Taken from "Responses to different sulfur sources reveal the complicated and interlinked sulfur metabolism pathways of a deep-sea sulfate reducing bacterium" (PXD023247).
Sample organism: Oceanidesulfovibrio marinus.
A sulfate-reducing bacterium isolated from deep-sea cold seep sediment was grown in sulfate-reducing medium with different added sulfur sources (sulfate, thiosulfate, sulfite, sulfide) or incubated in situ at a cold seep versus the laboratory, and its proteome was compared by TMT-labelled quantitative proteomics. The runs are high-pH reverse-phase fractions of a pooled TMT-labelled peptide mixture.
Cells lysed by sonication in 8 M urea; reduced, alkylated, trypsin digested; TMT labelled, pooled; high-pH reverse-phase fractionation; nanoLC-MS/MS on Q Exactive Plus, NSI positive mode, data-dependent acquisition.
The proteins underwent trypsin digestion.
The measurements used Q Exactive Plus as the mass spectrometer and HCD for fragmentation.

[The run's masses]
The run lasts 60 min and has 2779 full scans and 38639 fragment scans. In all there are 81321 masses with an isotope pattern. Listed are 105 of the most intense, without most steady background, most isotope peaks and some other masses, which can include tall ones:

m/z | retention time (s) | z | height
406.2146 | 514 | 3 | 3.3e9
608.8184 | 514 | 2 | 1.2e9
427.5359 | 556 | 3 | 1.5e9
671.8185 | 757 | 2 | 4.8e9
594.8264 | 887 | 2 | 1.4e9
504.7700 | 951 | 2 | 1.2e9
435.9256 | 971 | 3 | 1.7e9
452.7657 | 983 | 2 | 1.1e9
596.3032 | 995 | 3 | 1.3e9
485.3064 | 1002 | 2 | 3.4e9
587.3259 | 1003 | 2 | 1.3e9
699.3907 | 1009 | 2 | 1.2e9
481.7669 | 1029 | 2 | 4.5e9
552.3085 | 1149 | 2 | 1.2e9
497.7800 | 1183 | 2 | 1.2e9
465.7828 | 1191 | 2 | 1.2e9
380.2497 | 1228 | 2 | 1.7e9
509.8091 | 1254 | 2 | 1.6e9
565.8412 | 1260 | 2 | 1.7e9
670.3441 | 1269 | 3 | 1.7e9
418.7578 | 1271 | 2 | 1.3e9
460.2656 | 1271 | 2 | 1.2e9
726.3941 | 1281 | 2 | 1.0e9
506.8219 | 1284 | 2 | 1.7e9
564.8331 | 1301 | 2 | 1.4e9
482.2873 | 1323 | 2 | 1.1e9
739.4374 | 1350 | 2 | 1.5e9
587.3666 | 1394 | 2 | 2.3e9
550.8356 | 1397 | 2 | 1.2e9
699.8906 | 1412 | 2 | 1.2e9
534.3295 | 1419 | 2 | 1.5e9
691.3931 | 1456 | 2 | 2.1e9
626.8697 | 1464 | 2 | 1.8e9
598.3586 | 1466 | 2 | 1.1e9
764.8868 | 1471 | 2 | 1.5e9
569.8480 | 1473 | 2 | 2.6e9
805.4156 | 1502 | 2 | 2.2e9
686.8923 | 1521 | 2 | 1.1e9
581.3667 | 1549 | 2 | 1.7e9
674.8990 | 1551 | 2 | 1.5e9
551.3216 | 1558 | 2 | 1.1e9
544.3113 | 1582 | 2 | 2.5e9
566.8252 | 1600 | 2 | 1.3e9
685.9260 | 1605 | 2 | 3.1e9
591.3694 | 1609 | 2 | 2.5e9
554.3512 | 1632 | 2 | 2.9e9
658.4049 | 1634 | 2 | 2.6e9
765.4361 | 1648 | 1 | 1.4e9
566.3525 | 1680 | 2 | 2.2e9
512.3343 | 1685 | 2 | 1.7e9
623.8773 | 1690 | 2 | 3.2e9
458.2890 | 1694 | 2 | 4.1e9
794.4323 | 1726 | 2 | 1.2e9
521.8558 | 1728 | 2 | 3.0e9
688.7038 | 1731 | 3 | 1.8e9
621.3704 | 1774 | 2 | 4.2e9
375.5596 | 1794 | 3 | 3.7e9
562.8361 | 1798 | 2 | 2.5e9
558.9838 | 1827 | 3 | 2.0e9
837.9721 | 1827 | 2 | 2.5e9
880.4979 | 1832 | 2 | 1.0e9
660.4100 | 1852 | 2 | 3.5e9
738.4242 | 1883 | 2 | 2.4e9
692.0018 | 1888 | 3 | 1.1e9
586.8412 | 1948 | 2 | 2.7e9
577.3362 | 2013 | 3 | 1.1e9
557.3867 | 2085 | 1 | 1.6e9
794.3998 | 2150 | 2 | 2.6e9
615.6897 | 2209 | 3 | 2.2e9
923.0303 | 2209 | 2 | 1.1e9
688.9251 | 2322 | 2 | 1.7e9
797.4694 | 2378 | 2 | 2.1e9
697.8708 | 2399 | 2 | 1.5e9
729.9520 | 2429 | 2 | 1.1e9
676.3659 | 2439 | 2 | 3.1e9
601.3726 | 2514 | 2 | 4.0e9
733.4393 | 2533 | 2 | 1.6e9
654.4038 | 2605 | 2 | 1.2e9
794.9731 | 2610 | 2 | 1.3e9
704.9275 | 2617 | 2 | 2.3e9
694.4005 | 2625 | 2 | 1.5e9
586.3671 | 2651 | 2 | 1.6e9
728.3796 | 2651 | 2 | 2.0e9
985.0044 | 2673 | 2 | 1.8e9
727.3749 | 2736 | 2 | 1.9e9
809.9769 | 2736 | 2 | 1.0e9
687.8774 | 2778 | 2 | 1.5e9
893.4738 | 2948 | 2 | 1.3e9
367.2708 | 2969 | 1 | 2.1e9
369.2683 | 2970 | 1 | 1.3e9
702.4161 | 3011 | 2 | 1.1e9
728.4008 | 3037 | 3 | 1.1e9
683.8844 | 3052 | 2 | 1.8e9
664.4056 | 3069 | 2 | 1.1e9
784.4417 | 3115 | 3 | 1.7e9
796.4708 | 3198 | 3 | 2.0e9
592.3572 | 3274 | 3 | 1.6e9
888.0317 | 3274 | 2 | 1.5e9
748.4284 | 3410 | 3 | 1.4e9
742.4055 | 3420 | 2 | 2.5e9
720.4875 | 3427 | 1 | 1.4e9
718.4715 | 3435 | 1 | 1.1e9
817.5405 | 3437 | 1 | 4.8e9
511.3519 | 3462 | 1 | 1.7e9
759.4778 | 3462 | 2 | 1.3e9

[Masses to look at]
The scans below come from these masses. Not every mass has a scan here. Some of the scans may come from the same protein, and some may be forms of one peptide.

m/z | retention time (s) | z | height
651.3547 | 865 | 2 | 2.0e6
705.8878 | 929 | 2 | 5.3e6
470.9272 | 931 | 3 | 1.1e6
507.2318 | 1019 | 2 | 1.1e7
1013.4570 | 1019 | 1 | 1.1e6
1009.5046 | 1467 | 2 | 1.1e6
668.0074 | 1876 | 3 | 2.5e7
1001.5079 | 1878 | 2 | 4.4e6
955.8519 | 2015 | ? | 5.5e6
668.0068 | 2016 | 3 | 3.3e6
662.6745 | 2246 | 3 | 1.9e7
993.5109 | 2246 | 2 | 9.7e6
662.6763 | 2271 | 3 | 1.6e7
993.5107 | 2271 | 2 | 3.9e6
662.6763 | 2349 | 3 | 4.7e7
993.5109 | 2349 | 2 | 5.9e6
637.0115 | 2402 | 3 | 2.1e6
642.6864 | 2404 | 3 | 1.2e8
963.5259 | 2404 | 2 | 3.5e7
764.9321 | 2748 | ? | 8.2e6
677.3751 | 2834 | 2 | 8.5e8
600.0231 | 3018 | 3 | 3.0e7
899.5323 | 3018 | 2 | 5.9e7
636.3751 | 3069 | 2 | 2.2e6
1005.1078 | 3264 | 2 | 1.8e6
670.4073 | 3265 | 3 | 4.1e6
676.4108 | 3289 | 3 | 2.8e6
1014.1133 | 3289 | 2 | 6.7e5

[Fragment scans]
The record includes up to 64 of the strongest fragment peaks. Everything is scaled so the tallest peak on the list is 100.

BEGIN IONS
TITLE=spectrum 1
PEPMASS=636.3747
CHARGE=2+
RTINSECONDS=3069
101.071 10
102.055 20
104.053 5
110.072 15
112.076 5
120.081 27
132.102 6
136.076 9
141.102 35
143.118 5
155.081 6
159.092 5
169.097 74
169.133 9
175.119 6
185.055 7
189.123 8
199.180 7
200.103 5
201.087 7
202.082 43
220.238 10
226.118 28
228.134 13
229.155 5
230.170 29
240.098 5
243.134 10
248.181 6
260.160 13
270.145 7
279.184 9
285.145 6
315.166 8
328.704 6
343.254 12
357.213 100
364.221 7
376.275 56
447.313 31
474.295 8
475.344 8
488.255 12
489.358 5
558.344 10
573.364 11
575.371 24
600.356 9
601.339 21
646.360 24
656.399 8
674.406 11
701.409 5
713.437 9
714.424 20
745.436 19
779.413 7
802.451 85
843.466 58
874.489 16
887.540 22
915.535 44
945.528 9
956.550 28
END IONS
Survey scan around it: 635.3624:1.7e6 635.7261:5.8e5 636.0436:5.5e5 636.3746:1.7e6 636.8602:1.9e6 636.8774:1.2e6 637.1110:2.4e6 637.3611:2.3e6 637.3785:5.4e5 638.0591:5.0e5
Top hit: [+229.1629]-LSTDVGIPAGL
Confidence: 0.99
Matched peaks: 132.102 y1+, 189.123 y2+, 226.118 int. PAG, 230.170 tag ion, 260.160 y3+, 343.254 b1+, 357.213 y4+, 646.360 b4+, 802.451 b6+, 887.540 a7+, 915.535 b7+

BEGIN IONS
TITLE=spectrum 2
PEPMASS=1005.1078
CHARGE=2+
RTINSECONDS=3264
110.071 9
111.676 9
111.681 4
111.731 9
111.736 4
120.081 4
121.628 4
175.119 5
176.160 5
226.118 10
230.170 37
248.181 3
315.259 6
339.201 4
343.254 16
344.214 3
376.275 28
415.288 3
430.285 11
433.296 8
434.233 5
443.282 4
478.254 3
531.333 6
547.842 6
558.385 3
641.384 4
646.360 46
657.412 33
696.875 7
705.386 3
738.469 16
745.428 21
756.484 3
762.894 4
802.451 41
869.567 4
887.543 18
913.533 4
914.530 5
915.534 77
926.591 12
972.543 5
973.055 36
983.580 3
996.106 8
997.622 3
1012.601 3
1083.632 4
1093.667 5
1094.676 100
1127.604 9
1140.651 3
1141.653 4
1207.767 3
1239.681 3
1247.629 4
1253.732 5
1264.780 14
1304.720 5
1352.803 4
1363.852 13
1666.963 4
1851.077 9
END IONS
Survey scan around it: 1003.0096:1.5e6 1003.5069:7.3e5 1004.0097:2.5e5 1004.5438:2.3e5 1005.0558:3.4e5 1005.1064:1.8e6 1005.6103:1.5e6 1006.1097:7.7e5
Compared with scan 1, this peptide measures about 737.47 Da heavier. The peaks in common include scan 1's b1+, b4+, b6+ and b7+. Shifted by that mass: scan 1's y1+ to 869.567 (y6+ here), y2+ to 926.591 (y7+ here), y3+ to 997.622 (y8+ here), y4+ to 1094.676 (y9+ here).
Top hit: [+229.1629]-LSTDVGIPAGLVE[-18.0106]LGK[+229.1629]
Confidence: 0.90
Matched peaks: 226.118 int. PAG, 230.170 tag ion, 315.259 a1+, 339.201 int. GIPA, 343.254 b1+, 376.275 y1+, 415.288 y2-H2O+, 430.285 b2+, 433.296 y2+, 531.333 b3+, 547.842 y9++, 646.360 b4+, 657.412 y4+, 738.469 y5-H2O+, 745.428 b5+, 756.484 y5+, 802.451 b6+, 869.567 y6+, 887.543 a7+, 915.534 b7+, 926.591 y7+, 996.106 precursor-H2O++, 997.622 y8+, 1083.632 b9+, 1094.676 y9+, 1140.651 b10+, 1141.653 b10+ isotope, 1207.767 y10+, 1253.732 b11+, 1264.780 y11+, 1352.803 b12+, 1363.852 y12+, 1666.963 y15+

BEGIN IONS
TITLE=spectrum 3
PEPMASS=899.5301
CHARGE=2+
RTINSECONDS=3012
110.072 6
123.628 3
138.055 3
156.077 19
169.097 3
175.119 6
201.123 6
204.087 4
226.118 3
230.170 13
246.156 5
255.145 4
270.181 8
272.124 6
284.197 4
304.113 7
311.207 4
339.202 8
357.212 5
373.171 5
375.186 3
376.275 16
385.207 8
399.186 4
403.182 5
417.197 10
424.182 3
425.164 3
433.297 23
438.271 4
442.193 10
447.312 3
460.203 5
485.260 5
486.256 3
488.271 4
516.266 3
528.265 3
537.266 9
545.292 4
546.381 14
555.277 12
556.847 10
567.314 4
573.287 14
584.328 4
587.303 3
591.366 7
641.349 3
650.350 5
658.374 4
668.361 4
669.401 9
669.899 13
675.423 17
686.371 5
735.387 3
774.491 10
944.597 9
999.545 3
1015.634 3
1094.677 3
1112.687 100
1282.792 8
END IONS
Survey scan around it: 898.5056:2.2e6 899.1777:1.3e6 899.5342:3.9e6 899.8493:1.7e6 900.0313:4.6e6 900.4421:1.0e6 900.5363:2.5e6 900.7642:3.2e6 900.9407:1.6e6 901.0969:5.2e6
Top hit: LSTDVGIPAGLVELGK[+229.1629]
Confidence: 0.99
Matched peaks: 169.097 int. PA, 201.123 b2+, 226.118 int. PAG, 230.170 tag ion, 270.181 int. VGI, 272.124 int. DVG, 304.113 int. STD, 339.202 int. GIPA, 373.171 int. TDVG, 376.275 y1+, 385.207 int. DVGI, 399.186 b4-H2O+, 403.182 int. STDV, 417.197 b4+, 433.297 y2+, 438.271 int. PAGLV, 488.271 a5+, 516.266 b5+, 545.292 a6+, 546.381 y3+, 555.277 b6-H2O+, 556.847 y9++, 567.314 int. PAGLVE, 573.287 b6+, 658.374 a7+, 668.361 b7-H2O+, 675.423 y4+, 686.371 b7+, 774.491 y5+, 944.597 y7+, 1015.634 y8+, 1094.677 y9-H2O+, 1112.687 y9+, 1282.792 y11+

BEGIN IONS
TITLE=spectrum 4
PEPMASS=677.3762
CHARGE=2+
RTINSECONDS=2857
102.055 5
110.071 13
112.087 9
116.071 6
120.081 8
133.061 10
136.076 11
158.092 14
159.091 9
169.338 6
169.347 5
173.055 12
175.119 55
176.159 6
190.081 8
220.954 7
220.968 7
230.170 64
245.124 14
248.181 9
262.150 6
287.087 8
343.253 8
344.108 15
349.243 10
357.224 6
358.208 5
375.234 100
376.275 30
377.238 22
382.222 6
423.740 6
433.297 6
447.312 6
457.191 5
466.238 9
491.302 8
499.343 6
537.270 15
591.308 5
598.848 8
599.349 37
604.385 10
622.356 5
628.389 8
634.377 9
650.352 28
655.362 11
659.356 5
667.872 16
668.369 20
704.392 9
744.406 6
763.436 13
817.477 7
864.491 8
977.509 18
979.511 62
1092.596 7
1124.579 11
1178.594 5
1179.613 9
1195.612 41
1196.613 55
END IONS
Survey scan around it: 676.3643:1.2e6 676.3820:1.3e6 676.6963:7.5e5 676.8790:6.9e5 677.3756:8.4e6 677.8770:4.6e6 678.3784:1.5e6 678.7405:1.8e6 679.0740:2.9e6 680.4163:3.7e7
Top hit: [+229.1629]-FC[+57.0215]IITDLSR
Confidence: 0.99
Matched peaks: 112.087 imm(R-NH3), 120.081 imm(F), 158.092 y1-NH3+, 175.119 y1+, 230.170 tag ion, 245.124 y2-NH3+, 262.150 y2+, 349.243 a1+, 357.224 y3-H2O+, 358.208 y3-NH3+, 375.234 y3+, 377.238 b1+, 537.270 b2+, 591.308 y5+, 622.356 a3+, 650.352 b3+, 668.369 precursor-H2O++, 704.392 y6+, 763.436 b4+, 817.477 y7+, 864.491 b5+, 977.509 y8+, 979.511 b6+, 1092.596 b7+

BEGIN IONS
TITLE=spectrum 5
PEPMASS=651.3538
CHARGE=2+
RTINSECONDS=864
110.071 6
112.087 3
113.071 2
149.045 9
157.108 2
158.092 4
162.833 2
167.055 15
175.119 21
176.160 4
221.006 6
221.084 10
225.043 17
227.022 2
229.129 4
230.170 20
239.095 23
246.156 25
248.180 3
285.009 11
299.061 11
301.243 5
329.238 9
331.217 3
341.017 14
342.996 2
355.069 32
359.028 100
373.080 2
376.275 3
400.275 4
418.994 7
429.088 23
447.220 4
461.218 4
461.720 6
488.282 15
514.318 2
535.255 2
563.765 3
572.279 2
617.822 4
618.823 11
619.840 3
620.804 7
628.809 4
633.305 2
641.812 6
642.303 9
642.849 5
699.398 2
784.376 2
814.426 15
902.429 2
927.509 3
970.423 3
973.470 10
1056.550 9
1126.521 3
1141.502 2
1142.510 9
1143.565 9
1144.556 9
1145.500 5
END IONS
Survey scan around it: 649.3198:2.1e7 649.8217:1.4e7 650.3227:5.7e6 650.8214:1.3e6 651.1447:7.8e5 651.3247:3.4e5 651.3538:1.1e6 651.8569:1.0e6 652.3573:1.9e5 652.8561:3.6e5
Top hit: [+229.1629]-VANGQDIEAR
Confidence: 0.99
Matched peaks: 112.087 imm(R-NH3), 157.108 y1-H2O+, 158.092 y1-NH3+, 175.119 y1+, 229.129 y2-NH3+, 230.170 tag ion, 246.156 y2+, 301.243 a1+, 329.238 b1+, 400.275 b2+, 488.282 y4+, 514.318 b3+, 699.398 b5+, 814.426 b6+, 902.429 y8+, 927.509 b7+, 973.470 y9+, 1056.550 b8+

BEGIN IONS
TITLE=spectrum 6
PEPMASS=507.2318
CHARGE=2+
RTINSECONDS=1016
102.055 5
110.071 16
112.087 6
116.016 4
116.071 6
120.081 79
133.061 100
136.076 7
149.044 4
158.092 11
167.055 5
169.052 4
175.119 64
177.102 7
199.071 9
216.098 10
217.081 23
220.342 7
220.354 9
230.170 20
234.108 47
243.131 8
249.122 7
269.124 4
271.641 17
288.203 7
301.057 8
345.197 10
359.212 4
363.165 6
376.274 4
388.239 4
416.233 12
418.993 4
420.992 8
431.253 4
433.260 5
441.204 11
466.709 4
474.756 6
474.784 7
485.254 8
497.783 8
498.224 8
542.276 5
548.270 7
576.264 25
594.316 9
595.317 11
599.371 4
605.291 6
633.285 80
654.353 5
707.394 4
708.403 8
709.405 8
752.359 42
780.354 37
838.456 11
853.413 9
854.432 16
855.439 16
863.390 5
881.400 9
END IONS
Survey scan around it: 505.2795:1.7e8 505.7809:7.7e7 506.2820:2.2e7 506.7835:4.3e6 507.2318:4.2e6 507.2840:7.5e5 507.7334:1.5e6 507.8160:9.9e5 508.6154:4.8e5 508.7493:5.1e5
Top hit: [+229.1629]-DAC[+57.0215]GFTN
Confidence: 0.99
Matched peaks: 120.081 imm(F), 133.061 y1+, 216.098 y2-H2O+, 217.081 y2-NH3+, 230.170 tag ion, 234.108 y2+, 249.122 int. FT, 345.197 b1+, 363.165 y3-H2O+, 388.239 a2+, 416.233 b2+, 498.224 precursor-H2O++, 548.270 a3+, 576.264 b3+, 605.291 a4+, 633.285 b4+, 752.359 a5+, 780.354 b5+, 863.390 b6-H2O+, 881.400 b6+

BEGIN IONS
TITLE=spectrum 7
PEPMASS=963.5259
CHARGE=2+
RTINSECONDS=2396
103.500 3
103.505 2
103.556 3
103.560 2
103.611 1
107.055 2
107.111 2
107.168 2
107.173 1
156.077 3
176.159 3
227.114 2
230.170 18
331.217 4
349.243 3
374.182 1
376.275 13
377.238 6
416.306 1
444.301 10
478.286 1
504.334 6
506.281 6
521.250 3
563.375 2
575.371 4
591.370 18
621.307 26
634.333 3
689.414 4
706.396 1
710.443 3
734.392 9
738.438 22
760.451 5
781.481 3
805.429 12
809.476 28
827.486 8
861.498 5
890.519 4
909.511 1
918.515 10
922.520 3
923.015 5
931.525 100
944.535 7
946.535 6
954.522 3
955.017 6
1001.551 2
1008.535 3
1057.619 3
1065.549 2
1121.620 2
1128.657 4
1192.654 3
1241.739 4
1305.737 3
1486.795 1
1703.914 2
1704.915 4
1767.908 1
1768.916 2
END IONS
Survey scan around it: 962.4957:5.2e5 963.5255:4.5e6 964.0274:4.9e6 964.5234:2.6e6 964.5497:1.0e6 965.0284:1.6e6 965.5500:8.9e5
Top hit: [+229.1629]-FEDIAIM[+15.9949]TANAQK[+229.1629]
Confidence: 0.99
Matched peaks: 230.170 tag ion, 349.243 a1+, 376.275 y1+, 377.238 b1+, 478.286 a2+, 504.334 y2+, 506.281 b2+, 575.371 y3+, 621.307 b3+, 689.414 y4+, 706.396 a4+, 734.392 b4+, 760.451 y5+, 805.429 b5+, 861.498 y6+, 890.519 a6+, 918.515 b6+, 931.525 precursor-CH4SO++, 944.535 y7-CH4SO+, 954.522 precursor-H2O++, 955.017 precursor-NH3++, 1001.551 b7-CH4SO+, 1008.535 y7+, 1057.619 y8-CH4SO+, 1065.549 b7+, 1121.620 y8+, 1128.657 y9-CH4SO+, 1192.654 y9+, 1241.739 y10-CH4SO+, 1305.737 y10+

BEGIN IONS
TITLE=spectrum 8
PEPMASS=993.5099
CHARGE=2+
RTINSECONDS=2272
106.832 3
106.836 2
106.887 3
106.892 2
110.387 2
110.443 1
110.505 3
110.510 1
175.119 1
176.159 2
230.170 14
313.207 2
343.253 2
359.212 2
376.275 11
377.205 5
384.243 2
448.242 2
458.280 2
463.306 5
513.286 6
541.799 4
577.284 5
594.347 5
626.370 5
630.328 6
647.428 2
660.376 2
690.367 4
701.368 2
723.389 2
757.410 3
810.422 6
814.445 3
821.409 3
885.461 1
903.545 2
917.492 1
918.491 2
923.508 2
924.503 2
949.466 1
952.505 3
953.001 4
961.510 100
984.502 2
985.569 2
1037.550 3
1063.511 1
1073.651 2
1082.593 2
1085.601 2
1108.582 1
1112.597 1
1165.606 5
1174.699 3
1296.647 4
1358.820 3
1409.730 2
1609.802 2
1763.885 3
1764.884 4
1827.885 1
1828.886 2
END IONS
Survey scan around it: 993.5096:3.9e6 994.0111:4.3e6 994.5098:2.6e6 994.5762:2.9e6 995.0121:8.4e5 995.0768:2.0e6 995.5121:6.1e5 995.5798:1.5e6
Top hit: [+229.1629]-M[+15.9949]AEIMGANISEMSK[+229.1629]
Confidence: 0.99
Matched peaks: 230.170 tag ion, 376.275 y1+, 377.205 b1+, 384.243 b2-CH4SO+, 448.242 b2+, 463.306 y2+, 513.286 b3-CH4SO+, 577.284 b3+, 594.347 y3+, 626.370 b4-CH4SO+, 690.367 b4+, 723.389 y4+, 757.410 b5-CH4SO+, 810.422 y5+, 821.409 b5+, 923.508 y6+, 949.466 b7+, 961.510 precursor-CH4SO++, 984.502 precursor-H2O++, 1037.550 y7+, 1063.511 b8+, 1108.582 y8+, 1112.597 b9-CH4SO+, 1165.606 y9+, 1296.647 y10+, 1409.730 y11+, 1609.802 y13+

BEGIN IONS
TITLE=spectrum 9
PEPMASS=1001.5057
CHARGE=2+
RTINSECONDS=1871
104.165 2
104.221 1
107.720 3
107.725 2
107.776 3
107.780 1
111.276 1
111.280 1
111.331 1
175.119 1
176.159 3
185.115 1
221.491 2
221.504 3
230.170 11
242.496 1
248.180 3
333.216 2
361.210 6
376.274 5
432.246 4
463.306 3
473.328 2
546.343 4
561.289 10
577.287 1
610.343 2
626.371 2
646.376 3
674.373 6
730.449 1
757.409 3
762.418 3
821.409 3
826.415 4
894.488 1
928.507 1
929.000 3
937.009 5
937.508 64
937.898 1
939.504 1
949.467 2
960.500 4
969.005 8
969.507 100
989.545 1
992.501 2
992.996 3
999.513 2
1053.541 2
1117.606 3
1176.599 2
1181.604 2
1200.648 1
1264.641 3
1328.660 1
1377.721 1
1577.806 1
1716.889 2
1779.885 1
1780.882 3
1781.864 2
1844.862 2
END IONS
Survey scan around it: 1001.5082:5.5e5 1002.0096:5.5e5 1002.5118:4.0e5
Against scan 8, the neutral mass is about 15.99 Da heavier. Recurring here: that scan's b5+, b7+, y1+ and y2+. Shifted by that mass: that scan's y3+ to 610.343, y5+ to 826.415, y6+ to 939.504, y7+ to 1053.541, y9+ to 1181.604.
Top hit: [+229.1629]-MAEIM[+15.9949]GANISEM[+15.9949]SK[+229.1629]
Confidence: 0.99
Matched peaks: 230.170 tag ion, 333.216 a1+, 361.210 b1+, 376.274 y1+, 432.246 b2+, 463.306 y2+, 546.343 y3-CH4SO+, 561.289 b3+, 610.343 y3+, 646.376 a4+, 674.373 b4+, 757.409 b5-CH4SO+, 762.418 y5-CH4SO+, 821.409 b5+, 826.415 y5+, 939.504 y6+, 949.467 b7+, 969.507 precursor-CH4SO++, 989.545 y7-CH4SO+, 992.501 precursor-H2O++, 992.996 precursor-NH3++, 999.513 b8-CH4SO+, 1053.541 y7+, 1117.606 y9-CH4SO+, 1176.599 b9+, 1181.604 y9+, 1264.641 y10-CH4SO+, 1377.721 y11-CH4SO+, 1577.806 y13-CH4SO+

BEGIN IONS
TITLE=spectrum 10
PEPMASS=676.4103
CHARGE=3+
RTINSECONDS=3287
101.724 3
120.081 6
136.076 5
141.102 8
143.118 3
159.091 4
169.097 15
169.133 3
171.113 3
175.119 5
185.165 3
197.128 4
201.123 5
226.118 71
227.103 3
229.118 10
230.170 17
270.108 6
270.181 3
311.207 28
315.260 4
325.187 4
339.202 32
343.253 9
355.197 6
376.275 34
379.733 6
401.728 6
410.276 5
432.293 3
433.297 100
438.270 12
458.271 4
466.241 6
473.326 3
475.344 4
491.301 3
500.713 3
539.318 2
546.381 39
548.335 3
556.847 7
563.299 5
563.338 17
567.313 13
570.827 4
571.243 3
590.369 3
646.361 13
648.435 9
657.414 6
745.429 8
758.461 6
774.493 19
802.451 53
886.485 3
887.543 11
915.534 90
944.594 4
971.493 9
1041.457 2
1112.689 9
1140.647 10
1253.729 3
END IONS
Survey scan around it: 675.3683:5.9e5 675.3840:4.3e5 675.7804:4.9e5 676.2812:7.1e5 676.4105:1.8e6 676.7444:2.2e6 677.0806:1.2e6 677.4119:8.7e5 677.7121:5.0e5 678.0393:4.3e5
Compared with scan 3, the neutral mass is about 229.16 Da heavier. Shared peaks include that scan's y1+, y2+, y3+, y5+, y7+, y9+ and y9++. Moved by the same mass: that scan's b4+ to 646.361, b5+ to 745.429, b6+ to 802.451, b7+ to 915.534.
Top hit: [+229.1629]-LSTDVGIPAGLVELGK[+229.1629]
Confidence: 0.99
Matched peaks: 141.102 int. PA-CO, 143.118 int. GI-CO, 169.097 int. PA, 171.113 int. GI, 201.123 int. VE-CO, 226.118 int. PAG, 229.118 int. VE, 230.170 tag ion, 270.181 int. VGI, 315.260 a1+, 339.202 int. GIPA, 343.253 b1+, 376.275 y1+, 433.297 y2+, 438.270 int. PAGLV, 546.381 y3+, 548.335 y9-NH3++, 556.847 y9++, 567.313 int. PAGLVE, 646.361 b4+, 657.414 y4-H2O+, 745.429 b5+, 774.493 y5+, 802.451 b6+, 887.543 a7+, 915.534 b7+, 944.594 y7+, 1112.689 y9+, 1140.647 b10+, 1253.729 b11+

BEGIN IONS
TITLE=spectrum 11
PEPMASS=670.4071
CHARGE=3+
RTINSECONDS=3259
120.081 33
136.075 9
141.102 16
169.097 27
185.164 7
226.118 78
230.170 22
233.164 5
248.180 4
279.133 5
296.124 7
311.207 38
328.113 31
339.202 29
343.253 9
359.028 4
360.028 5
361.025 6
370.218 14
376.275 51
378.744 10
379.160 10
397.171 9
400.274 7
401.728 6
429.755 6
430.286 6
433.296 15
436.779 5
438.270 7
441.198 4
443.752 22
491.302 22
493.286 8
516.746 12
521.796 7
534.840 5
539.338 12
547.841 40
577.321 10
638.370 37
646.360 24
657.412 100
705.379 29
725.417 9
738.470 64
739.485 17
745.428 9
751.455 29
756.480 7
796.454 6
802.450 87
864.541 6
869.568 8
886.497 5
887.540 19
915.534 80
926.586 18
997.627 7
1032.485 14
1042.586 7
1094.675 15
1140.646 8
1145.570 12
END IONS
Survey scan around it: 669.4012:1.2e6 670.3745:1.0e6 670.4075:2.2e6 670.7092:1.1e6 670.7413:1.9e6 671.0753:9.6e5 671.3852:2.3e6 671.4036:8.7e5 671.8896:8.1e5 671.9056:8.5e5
Same neutral mass as scan 2, in a different charge state and at about the same time. Recurring here: that scan's y2+, y4+, y5+, y6+, y7+, y8+, y9+ and y9++.
Top hit: [+229.1629]-LSTDVGIPAGLVE[-18.0106]LGK[+229.1629]
Confidence: 0.90
Matched peaks: 141.102 int. PA-CO, 169.097 int. PA, 226.118 int. PAG, 230.170 tag ion, 339.202 int. GIPA, 343.253 b1+, 376.275 y1+, 378.744 y5++, 430.286 b2+, 433.296 y2+, 438.270 int. PAGLV, 547.841 y9++, 646.360 b4+, 657.412 y4+, 738.470 y5-H2O+, 745.428 b5+, 756.480 y5+, 802.450 b6+, 869.568 y6+, 887.540 a7+, 915.534 b7+, 926.586 y7+, 997.627 y8+, 1094.675 y9+, 1140.646 b10+

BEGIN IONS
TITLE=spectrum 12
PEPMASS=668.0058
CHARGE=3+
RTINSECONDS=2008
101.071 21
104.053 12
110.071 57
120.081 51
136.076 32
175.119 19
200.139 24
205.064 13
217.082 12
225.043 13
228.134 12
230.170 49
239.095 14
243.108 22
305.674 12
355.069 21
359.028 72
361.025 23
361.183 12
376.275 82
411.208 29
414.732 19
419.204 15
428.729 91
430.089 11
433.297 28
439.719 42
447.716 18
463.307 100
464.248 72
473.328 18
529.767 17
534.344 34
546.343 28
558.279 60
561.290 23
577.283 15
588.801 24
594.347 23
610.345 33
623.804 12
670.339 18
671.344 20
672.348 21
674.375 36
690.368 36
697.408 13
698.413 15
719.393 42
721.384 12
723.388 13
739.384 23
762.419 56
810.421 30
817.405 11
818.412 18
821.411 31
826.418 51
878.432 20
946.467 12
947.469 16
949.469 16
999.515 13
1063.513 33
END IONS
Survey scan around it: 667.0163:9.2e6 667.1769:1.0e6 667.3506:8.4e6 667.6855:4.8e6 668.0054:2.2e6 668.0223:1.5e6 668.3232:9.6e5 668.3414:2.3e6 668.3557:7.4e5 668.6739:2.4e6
The same neutral mass as scan 9, at another charge, but 2 min later. A modification may sit on another residue here, which would move the fragments between the two sites. Recurring here: scan 9's b5+, b7+, y1+, y2+, y3+ and y5+.
Top hit: [+229.1629]-M[+15.9949]AEIMGANISEM[+15.9949]SK[+229.1629]
Confidence: 0.55
Other possibilities: [+229.1629]-MAEIM[+15.9949]GANISEM[+15.9949]SK[+229.1629], 0.40
Matched peaks (best match): 104.053 imm(M), 230.170 tag ion, 243.108 int. GAN, 305.674 y3++, 376.275 y1+, 463.307 y2+, 546.343 y3-CH4SO+, 577.283 b3+, 610.345 y3+, 690.368 b4+, 739.384 y4+, 762.419 y5-CH4SO+, 821.411 b5+, 826.418 y5+, 878.432 b6+, 949.469 b7+, 999.515 b8-CH4SO+, 1063.513 b8+
Probably co-isolated: [+229.1629]-YNYFQQQTYTGK[+229.1629] (3+), giving 433.297 y2+, 534.344 y3+, 670.339 b3+, 697.408 y4+, 817.405 b4+

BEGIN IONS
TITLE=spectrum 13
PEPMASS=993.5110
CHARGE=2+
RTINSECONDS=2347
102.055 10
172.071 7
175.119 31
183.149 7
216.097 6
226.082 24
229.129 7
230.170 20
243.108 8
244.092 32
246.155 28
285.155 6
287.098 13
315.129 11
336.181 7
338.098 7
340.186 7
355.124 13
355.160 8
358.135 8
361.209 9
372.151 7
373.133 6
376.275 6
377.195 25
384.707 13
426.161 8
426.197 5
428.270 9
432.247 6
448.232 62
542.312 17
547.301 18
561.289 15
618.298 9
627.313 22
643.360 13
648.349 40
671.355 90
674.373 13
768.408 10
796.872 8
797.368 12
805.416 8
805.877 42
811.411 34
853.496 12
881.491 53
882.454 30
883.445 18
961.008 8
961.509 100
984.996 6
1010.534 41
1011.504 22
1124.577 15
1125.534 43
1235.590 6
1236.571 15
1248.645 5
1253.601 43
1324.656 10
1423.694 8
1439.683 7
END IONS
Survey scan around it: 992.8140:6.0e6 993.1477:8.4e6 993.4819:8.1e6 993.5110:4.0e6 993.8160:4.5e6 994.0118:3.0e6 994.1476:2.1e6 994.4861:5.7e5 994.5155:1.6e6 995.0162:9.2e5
Against scan 9, the neutral mass is about 15.99 Da lighter. Shared peaks include that scan's b1+, b2+, b3+, b4+ and y1+. Moved by the same mass: scan 9's b5+ to 805.416.
Top hit: [+229.1629]-MAEIMGANISEM[+15.9949]SK[+229.1629]
Confidence: 0.90
Matched peaks: 102.055 imm(E), 230.170 tag ion, 361.209 b1+, 376.275 y1+, 432.247 b2+, 561.289 b3+, 674.373 b4+, 805.416 b5+, 961.509 precursor-CH4SO++, 984.996 precursor-NH3++, 1124.577 y8+, 1248.645 y10-CH4SO+

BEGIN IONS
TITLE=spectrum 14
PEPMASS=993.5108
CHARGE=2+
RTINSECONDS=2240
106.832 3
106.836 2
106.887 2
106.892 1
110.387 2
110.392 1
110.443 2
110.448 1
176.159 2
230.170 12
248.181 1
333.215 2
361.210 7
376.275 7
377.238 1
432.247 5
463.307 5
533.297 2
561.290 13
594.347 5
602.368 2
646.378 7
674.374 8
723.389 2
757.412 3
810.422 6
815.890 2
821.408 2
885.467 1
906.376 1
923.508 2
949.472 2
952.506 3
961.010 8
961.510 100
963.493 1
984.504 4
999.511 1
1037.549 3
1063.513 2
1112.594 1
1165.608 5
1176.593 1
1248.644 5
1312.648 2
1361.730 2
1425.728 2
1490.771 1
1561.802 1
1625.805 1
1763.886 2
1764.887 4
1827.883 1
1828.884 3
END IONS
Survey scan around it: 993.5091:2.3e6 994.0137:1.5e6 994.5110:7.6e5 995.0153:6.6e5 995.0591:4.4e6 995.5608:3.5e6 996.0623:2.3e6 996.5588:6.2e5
The same precursor as scan 13, but 2 min earlier. A modification may sit on another residue here, which would move the fragments between the two sites. Shared peaks include that scan's b1+, b2+, b3+, b4+ and y1+.
Top hit: [+229.1629]-MAEIM[+15.9949]GANISEMSK[+229.1629]
Confidence: 0.99
Matched peaks: 230.170 tag ion, 333.215 a1+, 361.210 b1+, 376.275 y1+, 432.247 b2+, 463.307 y2+, 533.297 a3+, 561.290 b3+, 594.347 y3+, 646.378 a4+, 674.374 b4+, 723.389 y4+, 757.412 b5-CH4SO+, 810.422 y5+, 821.408 b5+, 885.467 b7-CH4SO+, 923.508 y6+, 949.472 b7+, 961.510 precursor-CH4SO++, 984.504 precursor-H2O++, 999.511 b8-CH4SO+, 1037.549 y7+, 1063.513 b8+, 1112.594 b9-CH4SO+, 1165.608 y9+, 1176.593 b9+, 1248.644 y10-CH4SO+, 1312.648 y10+, 1361.730 y11-CH4SO+, 1425.728 y11+, 1490.771 y12-CH4SO+, 1561.802 y13-CH4SO+, 1625.805 y13+

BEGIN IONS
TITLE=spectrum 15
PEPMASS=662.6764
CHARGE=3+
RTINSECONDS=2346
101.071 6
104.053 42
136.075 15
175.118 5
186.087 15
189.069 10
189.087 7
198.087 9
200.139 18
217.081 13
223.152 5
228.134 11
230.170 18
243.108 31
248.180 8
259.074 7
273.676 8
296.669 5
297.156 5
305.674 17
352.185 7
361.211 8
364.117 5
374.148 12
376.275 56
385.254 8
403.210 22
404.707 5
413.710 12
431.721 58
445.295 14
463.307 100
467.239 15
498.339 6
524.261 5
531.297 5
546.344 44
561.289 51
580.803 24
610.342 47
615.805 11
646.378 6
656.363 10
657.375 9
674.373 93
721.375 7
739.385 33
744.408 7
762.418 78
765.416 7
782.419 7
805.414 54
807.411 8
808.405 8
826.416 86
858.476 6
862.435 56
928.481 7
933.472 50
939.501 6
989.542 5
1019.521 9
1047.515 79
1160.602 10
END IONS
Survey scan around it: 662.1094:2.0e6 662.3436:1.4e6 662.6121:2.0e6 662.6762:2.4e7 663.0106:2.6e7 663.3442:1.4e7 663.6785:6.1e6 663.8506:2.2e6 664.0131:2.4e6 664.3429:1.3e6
Same neutral mass as scan 13, at another charge and at about the same time. The peaks in common include scan 13's b1+, b3+, b4+, b5+ and y1+.
Top hit: [+229.1629]-MAEIMGANISEM[+15.9949]SK[+229.1629]
Confidence: 0.99
Matched peaks: 104.053 imm(M), 186.087 int. AN, 189.069 int. MG, 189.087 int. SE-CO, 200.139 int. NI-CO, 217.081 int. SE, 223.152 y2-H2O++, 228.134 int. NI, 230.170 tag ion, 243.108 int. GAN, 273.676 y3-CH4SO++, 296.669 y3-H2O++, 305.674 y3++, 361.211 b1+, 364.117 int. SEM[+15.9949], 374.148 int. MGAN, 376.275 y1+, 404.707 y5-H2O++, 413.710 y5++, 445.295 y2-H2O+, 463.307 y2+, 546.344 y3-CH4SO+, 561.289 b3+, 610.342 y3+, 646.378 a4+, 656.363 b4-H2O+, 674.373 b4+, 721.375 y4-H2O+, 739.385 y4+, 762.418 y5-CH4SO+, 805.414 b5+, 808.405 y5-H2O+, 826.416 y5+, 862.435 b6+, 933.472 b7+, 939.501 y6+, 989.542 y7-CH4SO+, 1019.521 a8+, 1047.515 b8+, 1160.602 b9+

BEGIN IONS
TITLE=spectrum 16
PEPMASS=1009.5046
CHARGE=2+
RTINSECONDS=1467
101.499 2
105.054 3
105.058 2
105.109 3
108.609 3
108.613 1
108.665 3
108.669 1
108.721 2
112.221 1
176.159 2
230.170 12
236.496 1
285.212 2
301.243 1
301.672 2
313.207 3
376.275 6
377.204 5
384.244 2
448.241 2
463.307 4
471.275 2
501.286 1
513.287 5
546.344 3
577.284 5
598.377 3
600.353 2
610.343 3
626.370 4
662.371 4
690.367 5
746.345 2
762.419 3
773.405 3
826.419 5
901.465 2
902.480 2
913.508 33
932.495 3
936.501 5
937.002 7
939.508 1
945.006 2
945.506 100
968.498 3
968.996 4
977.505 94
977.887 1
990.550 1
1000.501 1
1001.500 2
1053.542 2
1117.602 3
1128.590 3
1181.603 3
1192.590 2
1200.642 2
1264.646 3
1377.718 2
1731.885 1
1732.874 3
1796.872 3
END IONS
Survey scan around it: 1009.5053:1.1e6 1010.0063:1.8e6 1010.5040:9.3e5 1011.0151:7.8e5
Top hit: [+229.1629]-M[+31.9898]AEIMGANISEM[+15.9949]SK[+229.1629]
Confidence: 0.20
Other possibilities: [+229.1629]-MAEIM[+31.9898]GANISEM[+15.9949]SK[+229.1629], 0.20; other, 0.60
Matched peaks (best match): 230.170 tag ion, 376.275 y1+, 463.307 y2+, 546.344 y3-CH4SO+, 610.343 y3+, 762.419 y5-CH4SO+, 826.419 y5+, 939.508 y6+, 977.505 precursor-CH4SO++, 1000.501 precursor-H2O++, 1053.542 y7+, 1117.602 y9-CH4SO+, 1181.603 y9+, 1192.590 b9+

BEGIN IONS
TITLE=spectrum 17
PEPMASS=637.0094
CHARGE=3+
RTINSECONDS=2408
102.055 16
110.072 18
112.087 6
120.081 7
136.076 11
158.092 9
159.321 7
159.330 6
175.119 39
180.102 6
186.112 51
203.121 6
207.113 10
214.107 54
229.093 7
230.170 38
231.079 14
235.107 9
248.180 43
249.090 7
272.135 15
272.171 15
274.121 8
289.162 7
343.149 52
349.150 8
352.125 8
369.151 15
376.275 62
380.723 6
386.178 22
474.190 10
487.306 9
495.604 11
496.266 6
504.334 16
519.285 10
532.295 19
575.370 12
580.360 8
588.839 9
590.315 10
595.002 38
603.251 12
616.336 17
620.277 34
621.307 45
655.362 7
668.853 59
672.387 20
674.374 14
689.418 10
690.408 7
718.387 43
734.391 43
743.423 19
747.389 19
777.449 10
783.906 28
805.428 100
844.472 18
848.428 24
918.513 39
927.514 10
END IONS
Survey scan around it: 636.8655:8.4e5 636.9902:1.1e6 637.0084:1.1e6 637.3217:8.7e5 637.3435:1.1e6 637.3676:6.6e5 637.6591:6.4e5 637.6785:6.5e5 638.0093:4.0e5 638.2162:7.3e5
Top hit: no peptide assigned

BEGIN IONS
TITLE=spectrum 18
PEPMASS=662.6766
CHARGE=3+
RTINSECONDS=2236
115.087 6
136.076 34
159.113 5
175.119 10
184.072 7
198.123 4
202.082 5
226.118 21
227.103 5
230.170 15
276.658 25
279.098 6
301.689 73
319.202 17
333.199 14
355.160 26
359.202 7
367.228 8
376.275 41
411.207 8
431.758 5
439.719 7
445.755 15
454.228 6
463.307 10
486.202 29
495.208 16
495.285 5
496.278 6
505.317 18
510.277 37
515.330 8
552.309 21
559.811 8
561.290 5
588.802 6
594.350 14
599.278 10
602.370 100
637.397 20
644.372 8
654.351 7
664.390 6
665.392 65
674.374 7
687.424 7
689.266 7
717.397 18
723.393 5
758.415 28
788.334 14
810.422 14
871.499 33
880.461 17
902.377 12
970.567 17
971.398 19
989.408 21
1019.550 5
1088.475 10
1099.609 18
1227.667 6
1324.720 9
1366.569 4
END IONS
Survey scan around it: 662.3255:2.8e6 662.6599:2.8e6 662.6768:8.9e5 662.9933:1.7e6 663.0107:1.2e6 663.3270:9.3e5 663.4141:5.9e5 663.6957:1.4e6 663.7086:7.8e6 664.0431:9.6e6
The same neutral mass as scan 13, in a different charge state, but 2 min earlier. A modification may sit on another residue here, which would move the fragments between the two sites. Recurring here: scan 13's b3+, b4+ and y1+.
Top hit: [+229.1629]-MAEIM[+15.9949]GANISEMSK[+229.1629]
Confidence: 0.90
Matched peaks: 230.170 tag ion, 376.275 y1+, 463.307 y2+, 510.277 y7-H2O++, 561.290 b3+, 594.350 y3+, 674.374 b4+, 723.393 y4+, 810.422 y5+

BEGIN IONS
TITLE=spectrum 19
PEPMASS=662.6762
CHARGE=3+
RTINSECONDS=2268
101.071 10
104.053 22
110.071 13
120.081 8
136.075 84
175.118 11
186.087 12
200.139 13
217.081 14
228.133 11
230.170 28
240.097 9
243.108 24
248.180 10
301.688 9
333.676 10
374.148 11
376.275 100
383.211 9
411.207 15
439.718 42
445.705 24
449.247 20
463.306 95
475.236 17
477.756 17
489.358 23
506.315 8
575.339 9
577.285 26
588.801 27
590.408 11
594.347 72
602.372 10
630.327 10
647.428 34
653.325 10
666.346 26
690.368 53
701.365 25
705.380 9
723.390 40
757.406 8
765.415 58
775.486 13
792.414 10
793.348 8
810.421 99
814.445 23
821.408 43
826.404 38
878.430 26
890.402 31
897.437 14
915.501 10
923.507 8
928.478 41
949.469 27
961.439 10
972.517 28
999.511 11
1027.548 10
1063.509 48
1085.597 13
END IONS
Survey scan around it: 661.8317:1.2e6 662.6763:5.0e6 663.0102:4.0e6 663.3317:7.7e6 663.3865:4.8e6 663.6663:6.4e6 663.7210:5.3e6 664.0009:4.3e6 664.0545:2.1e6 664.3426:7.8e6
Same neutral mass as scan 14, at another charge and at about the same time. A modification may sit on another residue here, which would move the fragments between the two sites. The peaks in common include scan 14's b7+, b8+, y1+, y2+, y3+, y4+, y5+ and y6+.
Top hit: [+229.1629]-M[+15.9949]AEIMGANISEMSK[+229.1629]
Confidence: 0.99
Matched peaks: 104.053 imm(M), 186.087 int. AN, 200.139 int. NI-CO, 217.081 int. SE, 228.133 int. NI, 230.170 tag ion, 243.108 int. GAN, 374.148 int. MGAN, 376.275 y1+, 463.306 y2+, 577.285 b3+, 594.347 y3+, 690.368 b4+, 705.380 y4-H2O+, 723.390 y4+, 757.406 b5-CH4SO+, 792.414 y5-H2O+, 810.421 y5+, 821.408 b5+, 878.430 b6+, 923.507 y6+, 949.469 b7+, 999.511 b8-CH4SO+, 1063.509 b8+
Probably co-isolated: [+229.1629]-EVGDAITGIQQGTIK[+229.1629] (3+), giving 489.358 y2+, 590.408 y3+, 630.327 b4+, 647.428 y4+, 701.365 b5+, 775.486 y5+, 814.445 b6+, 915.501 b7+, 972.517 b8+, 1085.597 b9+

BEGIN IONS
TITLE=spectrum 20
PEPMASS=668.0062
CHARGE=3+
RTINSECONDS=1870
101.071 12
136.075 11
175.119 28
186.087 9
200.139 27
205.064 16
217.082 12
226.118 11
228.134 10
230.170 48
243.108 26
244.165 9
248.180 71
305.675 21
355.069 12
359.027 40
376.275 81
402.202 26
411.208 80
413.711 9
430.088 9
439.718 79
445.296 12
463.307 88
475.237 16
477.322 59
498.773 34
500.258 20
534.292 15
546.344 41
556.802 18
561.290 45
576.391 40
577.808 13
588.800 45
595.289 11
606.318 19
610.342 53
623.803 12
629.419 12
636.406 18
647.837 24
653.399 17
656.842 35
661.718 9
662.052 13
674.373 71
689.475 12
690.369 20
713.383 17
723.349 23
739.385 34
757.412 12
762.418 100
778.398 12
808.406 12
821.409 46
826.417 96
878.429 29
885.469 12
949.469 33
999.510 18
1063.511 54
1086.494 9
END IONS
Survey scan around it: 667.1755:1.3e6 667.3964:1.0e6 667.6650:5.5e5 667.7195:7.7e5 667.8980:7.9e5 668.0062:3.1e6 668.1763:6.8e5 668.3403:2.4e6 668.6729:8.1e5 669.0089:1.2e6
Same neutral mass as scan 9, at another charge and at about the same time. The peaks in common include scan 9's b3+, b4+, b5+, b7+, y1+, y2+, y3+ and y5+.
Top hit: [+229.1629]-MAEIM[+15.9949]GANISEM[+15.9949]SK[+229.1629]
Confidence: 0.99
Matched peaks: 230.170 tag ion, 243.108 int. GAN, 305.675 y3++, 376.275 y1+, 413.711 y5++, 445.296 y2-H2O+, 463.307 y2+, 546.344 y3-CH4SO+, 561.290 b3+, 610.342 y3+, 674.373 b4+, 739.385 y4+, 757.412 b5-CH4SO+, 762.418 y5-CH4SO+, 808.406 y5-H2O+, 821.409 b5+, 826.417 y5+, 878.429 b6+, 885.469 b7-CH4SO+, 949.469 b7+, 999.510 b8-CH4SO+, 1063.511 b8+

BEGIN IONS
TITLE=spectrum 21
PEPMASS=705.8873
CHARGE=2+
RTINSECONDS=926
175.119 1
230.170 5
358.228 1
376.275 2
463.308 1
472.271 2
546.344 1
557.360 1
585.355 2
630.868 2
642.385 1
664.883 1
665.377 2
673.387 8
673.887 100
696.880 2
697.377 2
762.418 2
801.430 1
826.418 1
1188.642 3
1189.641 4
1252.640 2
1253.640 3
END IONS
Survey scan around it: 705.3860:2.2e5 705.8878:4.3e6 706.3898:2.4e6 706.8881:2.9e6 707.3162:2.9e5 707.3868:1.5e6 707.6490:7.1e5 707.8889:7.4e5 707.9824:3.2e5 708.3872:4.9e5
Compared with scan 15, the neutral mass is about 575.25 Da lighter. Recurring here: scan 15's y1+, y2+ and y5+. Moved by the same mass: scan 15's b7+ to 358.228 (b2+ here), b8+ to 472.271 (b3+ here), b9+ to 585.355 (b4+ here).
Top hit: [+229.1629]-GANISEM[+15.9949]SK[+229.1629]
Confidence: 0.90
Matched peaks: 230.170 tag ion, 358.228 b2+, 376.275 y1+, 463.308 y2+, 472.271 b3+, 546.344 y3-CH4SO+, 557.360 a4+, 585.355 b4+, 673.887 precursor-CH4SO++, 696.880 precursor-H2O++, 697.377 precursor-NH3++, 762.418 y5-CH4SO+, 801.430 b6+, 826.418 y5+

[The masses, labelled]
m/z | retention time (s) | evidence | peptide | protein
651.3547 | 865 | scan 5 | [+229.1629]-VANGQDIEAR | Iron-containing alcohol dehydrogenase (A0A6P1Z9T4)
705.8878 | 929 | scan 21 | [+229.1629]-GANISEM[+15.9949]SK[+229.1629] | Iron-containing alcohol dehydrogenase (A0A6P1Z9T4)
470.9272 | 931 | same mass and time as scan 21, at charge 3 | [+229.1629]-GANISEM[+15.9949]SK[+229.1629] | Iron-containing alcohol dehydrogenase (A0A6P1Z9T4)
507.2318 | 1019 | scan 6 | [+229.1629]-DAC[+57.0215]GFTN | Iron-containing alcohol dehydrogenase (A0A6P1Z9T4)
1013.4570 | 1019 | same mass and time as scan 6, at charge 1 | [+229.1629]-DAC[+57.0215]GFTN | Iron-containing alcohol dehydrogenase (A0A6P1Z9T4)
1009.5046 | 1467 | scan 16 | [+229.1629]-M[+31.9898]AEIMGANISEM[+15.9949]SK[+229.1629] (only a guess) | Iron-containing alcohol dehydrogenase (A0A6P1Z9T4), if the peptide is right
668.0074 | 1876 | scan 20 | [+229.1629]-MAEIM[+15.9949]GANISEM[+15.9949]SK[+229.1629] | Iron-containing alcohol dehydrogenase (A0A6P1Z9T4)
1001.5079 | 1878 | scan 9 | [+229.1629]-MAEIM[+15.9949]GANISEM[+15.9949]SK[+229.1629] | Iron-containing alcohol dehydrogenase (A0A6P1Z9T4)
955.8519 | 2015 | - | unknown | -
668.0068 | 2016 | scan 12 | [+229.1629]-M[+15.9949]AEIMGANISEM[+15.9949]SK[+229.1629] (site uncertain) | Iron-containing alcohol dehydrogenase (A0A6P1Z9T4)
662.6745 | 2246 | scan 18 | [+229.1629]-MAEIM[+15.9949]GANISEMSK[+229.1629] | Iron-containing alcohol dehydrogenase (A0A6P1Z9T4)
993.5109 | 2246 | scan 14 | [+229.1629]-MAEIM[+15.9949]GANISEMSK[+229.1629] | Iron-containing alcohol dehydrogenase (A0A6P1Z9T4)
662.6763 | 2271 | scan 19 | [+229.1629]-M[+15.9949]AEIMGANISEMSK[+229.1629] | Iron-containing alcohol dehydrogenase (A0A6P1Z9T4)
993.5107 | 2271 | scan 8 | [+229.1629]-M[+15.9949]AEIMGANISEMSK[+229.1629] | Iron-containing alcohol dehydrogenase (A0A6P1Z9T4)
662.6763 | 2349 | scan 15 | [+229.1629]-MAEIMGANISEM[+15.9949]SK[+229.1629] | Iron-containing alcohol dehydrogenase (A0A6P1Z9T4)
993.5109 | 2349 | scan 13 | [+229.1629]-MAEIMGANISEM[+15.9949]SK[+229.1629] | Iron-containing alcohol dehydrogenase (A0A6P1Z9T4)
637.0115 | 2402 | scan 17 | unknown | -
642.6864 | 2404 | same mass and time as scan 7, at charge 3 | [+229.1629]-FEDIAIM[+15.9949]TANAQK[+229.1629] | Iron-containing alcohol dehydrogenase (A0A6P1Z9T4)
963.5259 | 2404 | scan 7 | [+229.1629]-FEDIAIM[+15.9949]TANAQK[+229.1629] | Iron-containing alcohol dehydrogenase (A0A6P1Z9T4)
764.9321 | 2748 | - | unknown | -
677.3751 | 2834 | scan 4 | [+229.1629]-FC[+57.0215]IITDLSR | Iron-containing alcohol dehydrogenase (A0A6P1Z9T4)
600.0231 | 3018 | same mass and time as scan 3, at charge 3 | LSTDVGIPAGLVELGK[+229.1629] | Iron-containing alcohol dehydrogenase (A0A6P1Z9T4)
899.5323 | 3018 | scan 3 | LSTDVGIPAGLVELGK[+229.1629] | Iron-containing alcohol dehydrogenase (A0A6P1Z9T4)
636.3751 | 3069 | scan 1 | [+229.1629]-LSTDVGIPAGL | Iron-containing alcohol dehydrogenase (A0A6P1Z9T4)
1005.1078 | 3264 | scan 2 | [+229.1629]-LSTDVGIPAGLVE[-18.0106]LGK[+229.1629] | Iron-containing alcohol dehydrogenase (A0A6P1Z9T4)
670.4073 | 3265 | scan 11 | [+229.1629]-LSTDVGIPAGLVE[-18.0106]LGK[+229.1629] | Iron-containing alcohol dehydrogenase (A0A6P1Z9T4)
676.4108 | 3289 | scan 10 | [+229.1629]-LSTDVGIPAGLVELGK[+229.1629] | Iron-containing alcohol dehydrogenase (A0A6P1Z9T4)
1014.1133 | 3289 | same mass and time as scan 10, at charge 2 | [+229.1629]-LSTDVGIPAGLVELGK[+229.1629] | Iron-containing alcohol dehydrogenase (A0A6P1Z9T4)

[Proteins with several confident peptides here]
- Scans 1, 2, 3, 4, 5, 6, 7, 8, 9, 10, 11, 12, 13, 14, 15, 18, 19, 20 and 21: 8 peptides of Iron-containing alcohol dehydrogenase (DQK91_21595, A0A6P1Z9T4). These scans cover residues 153-161, 235-244, 307-320, 334-349 and 357-376 of its 393 residues. Scan 16 may belong here too.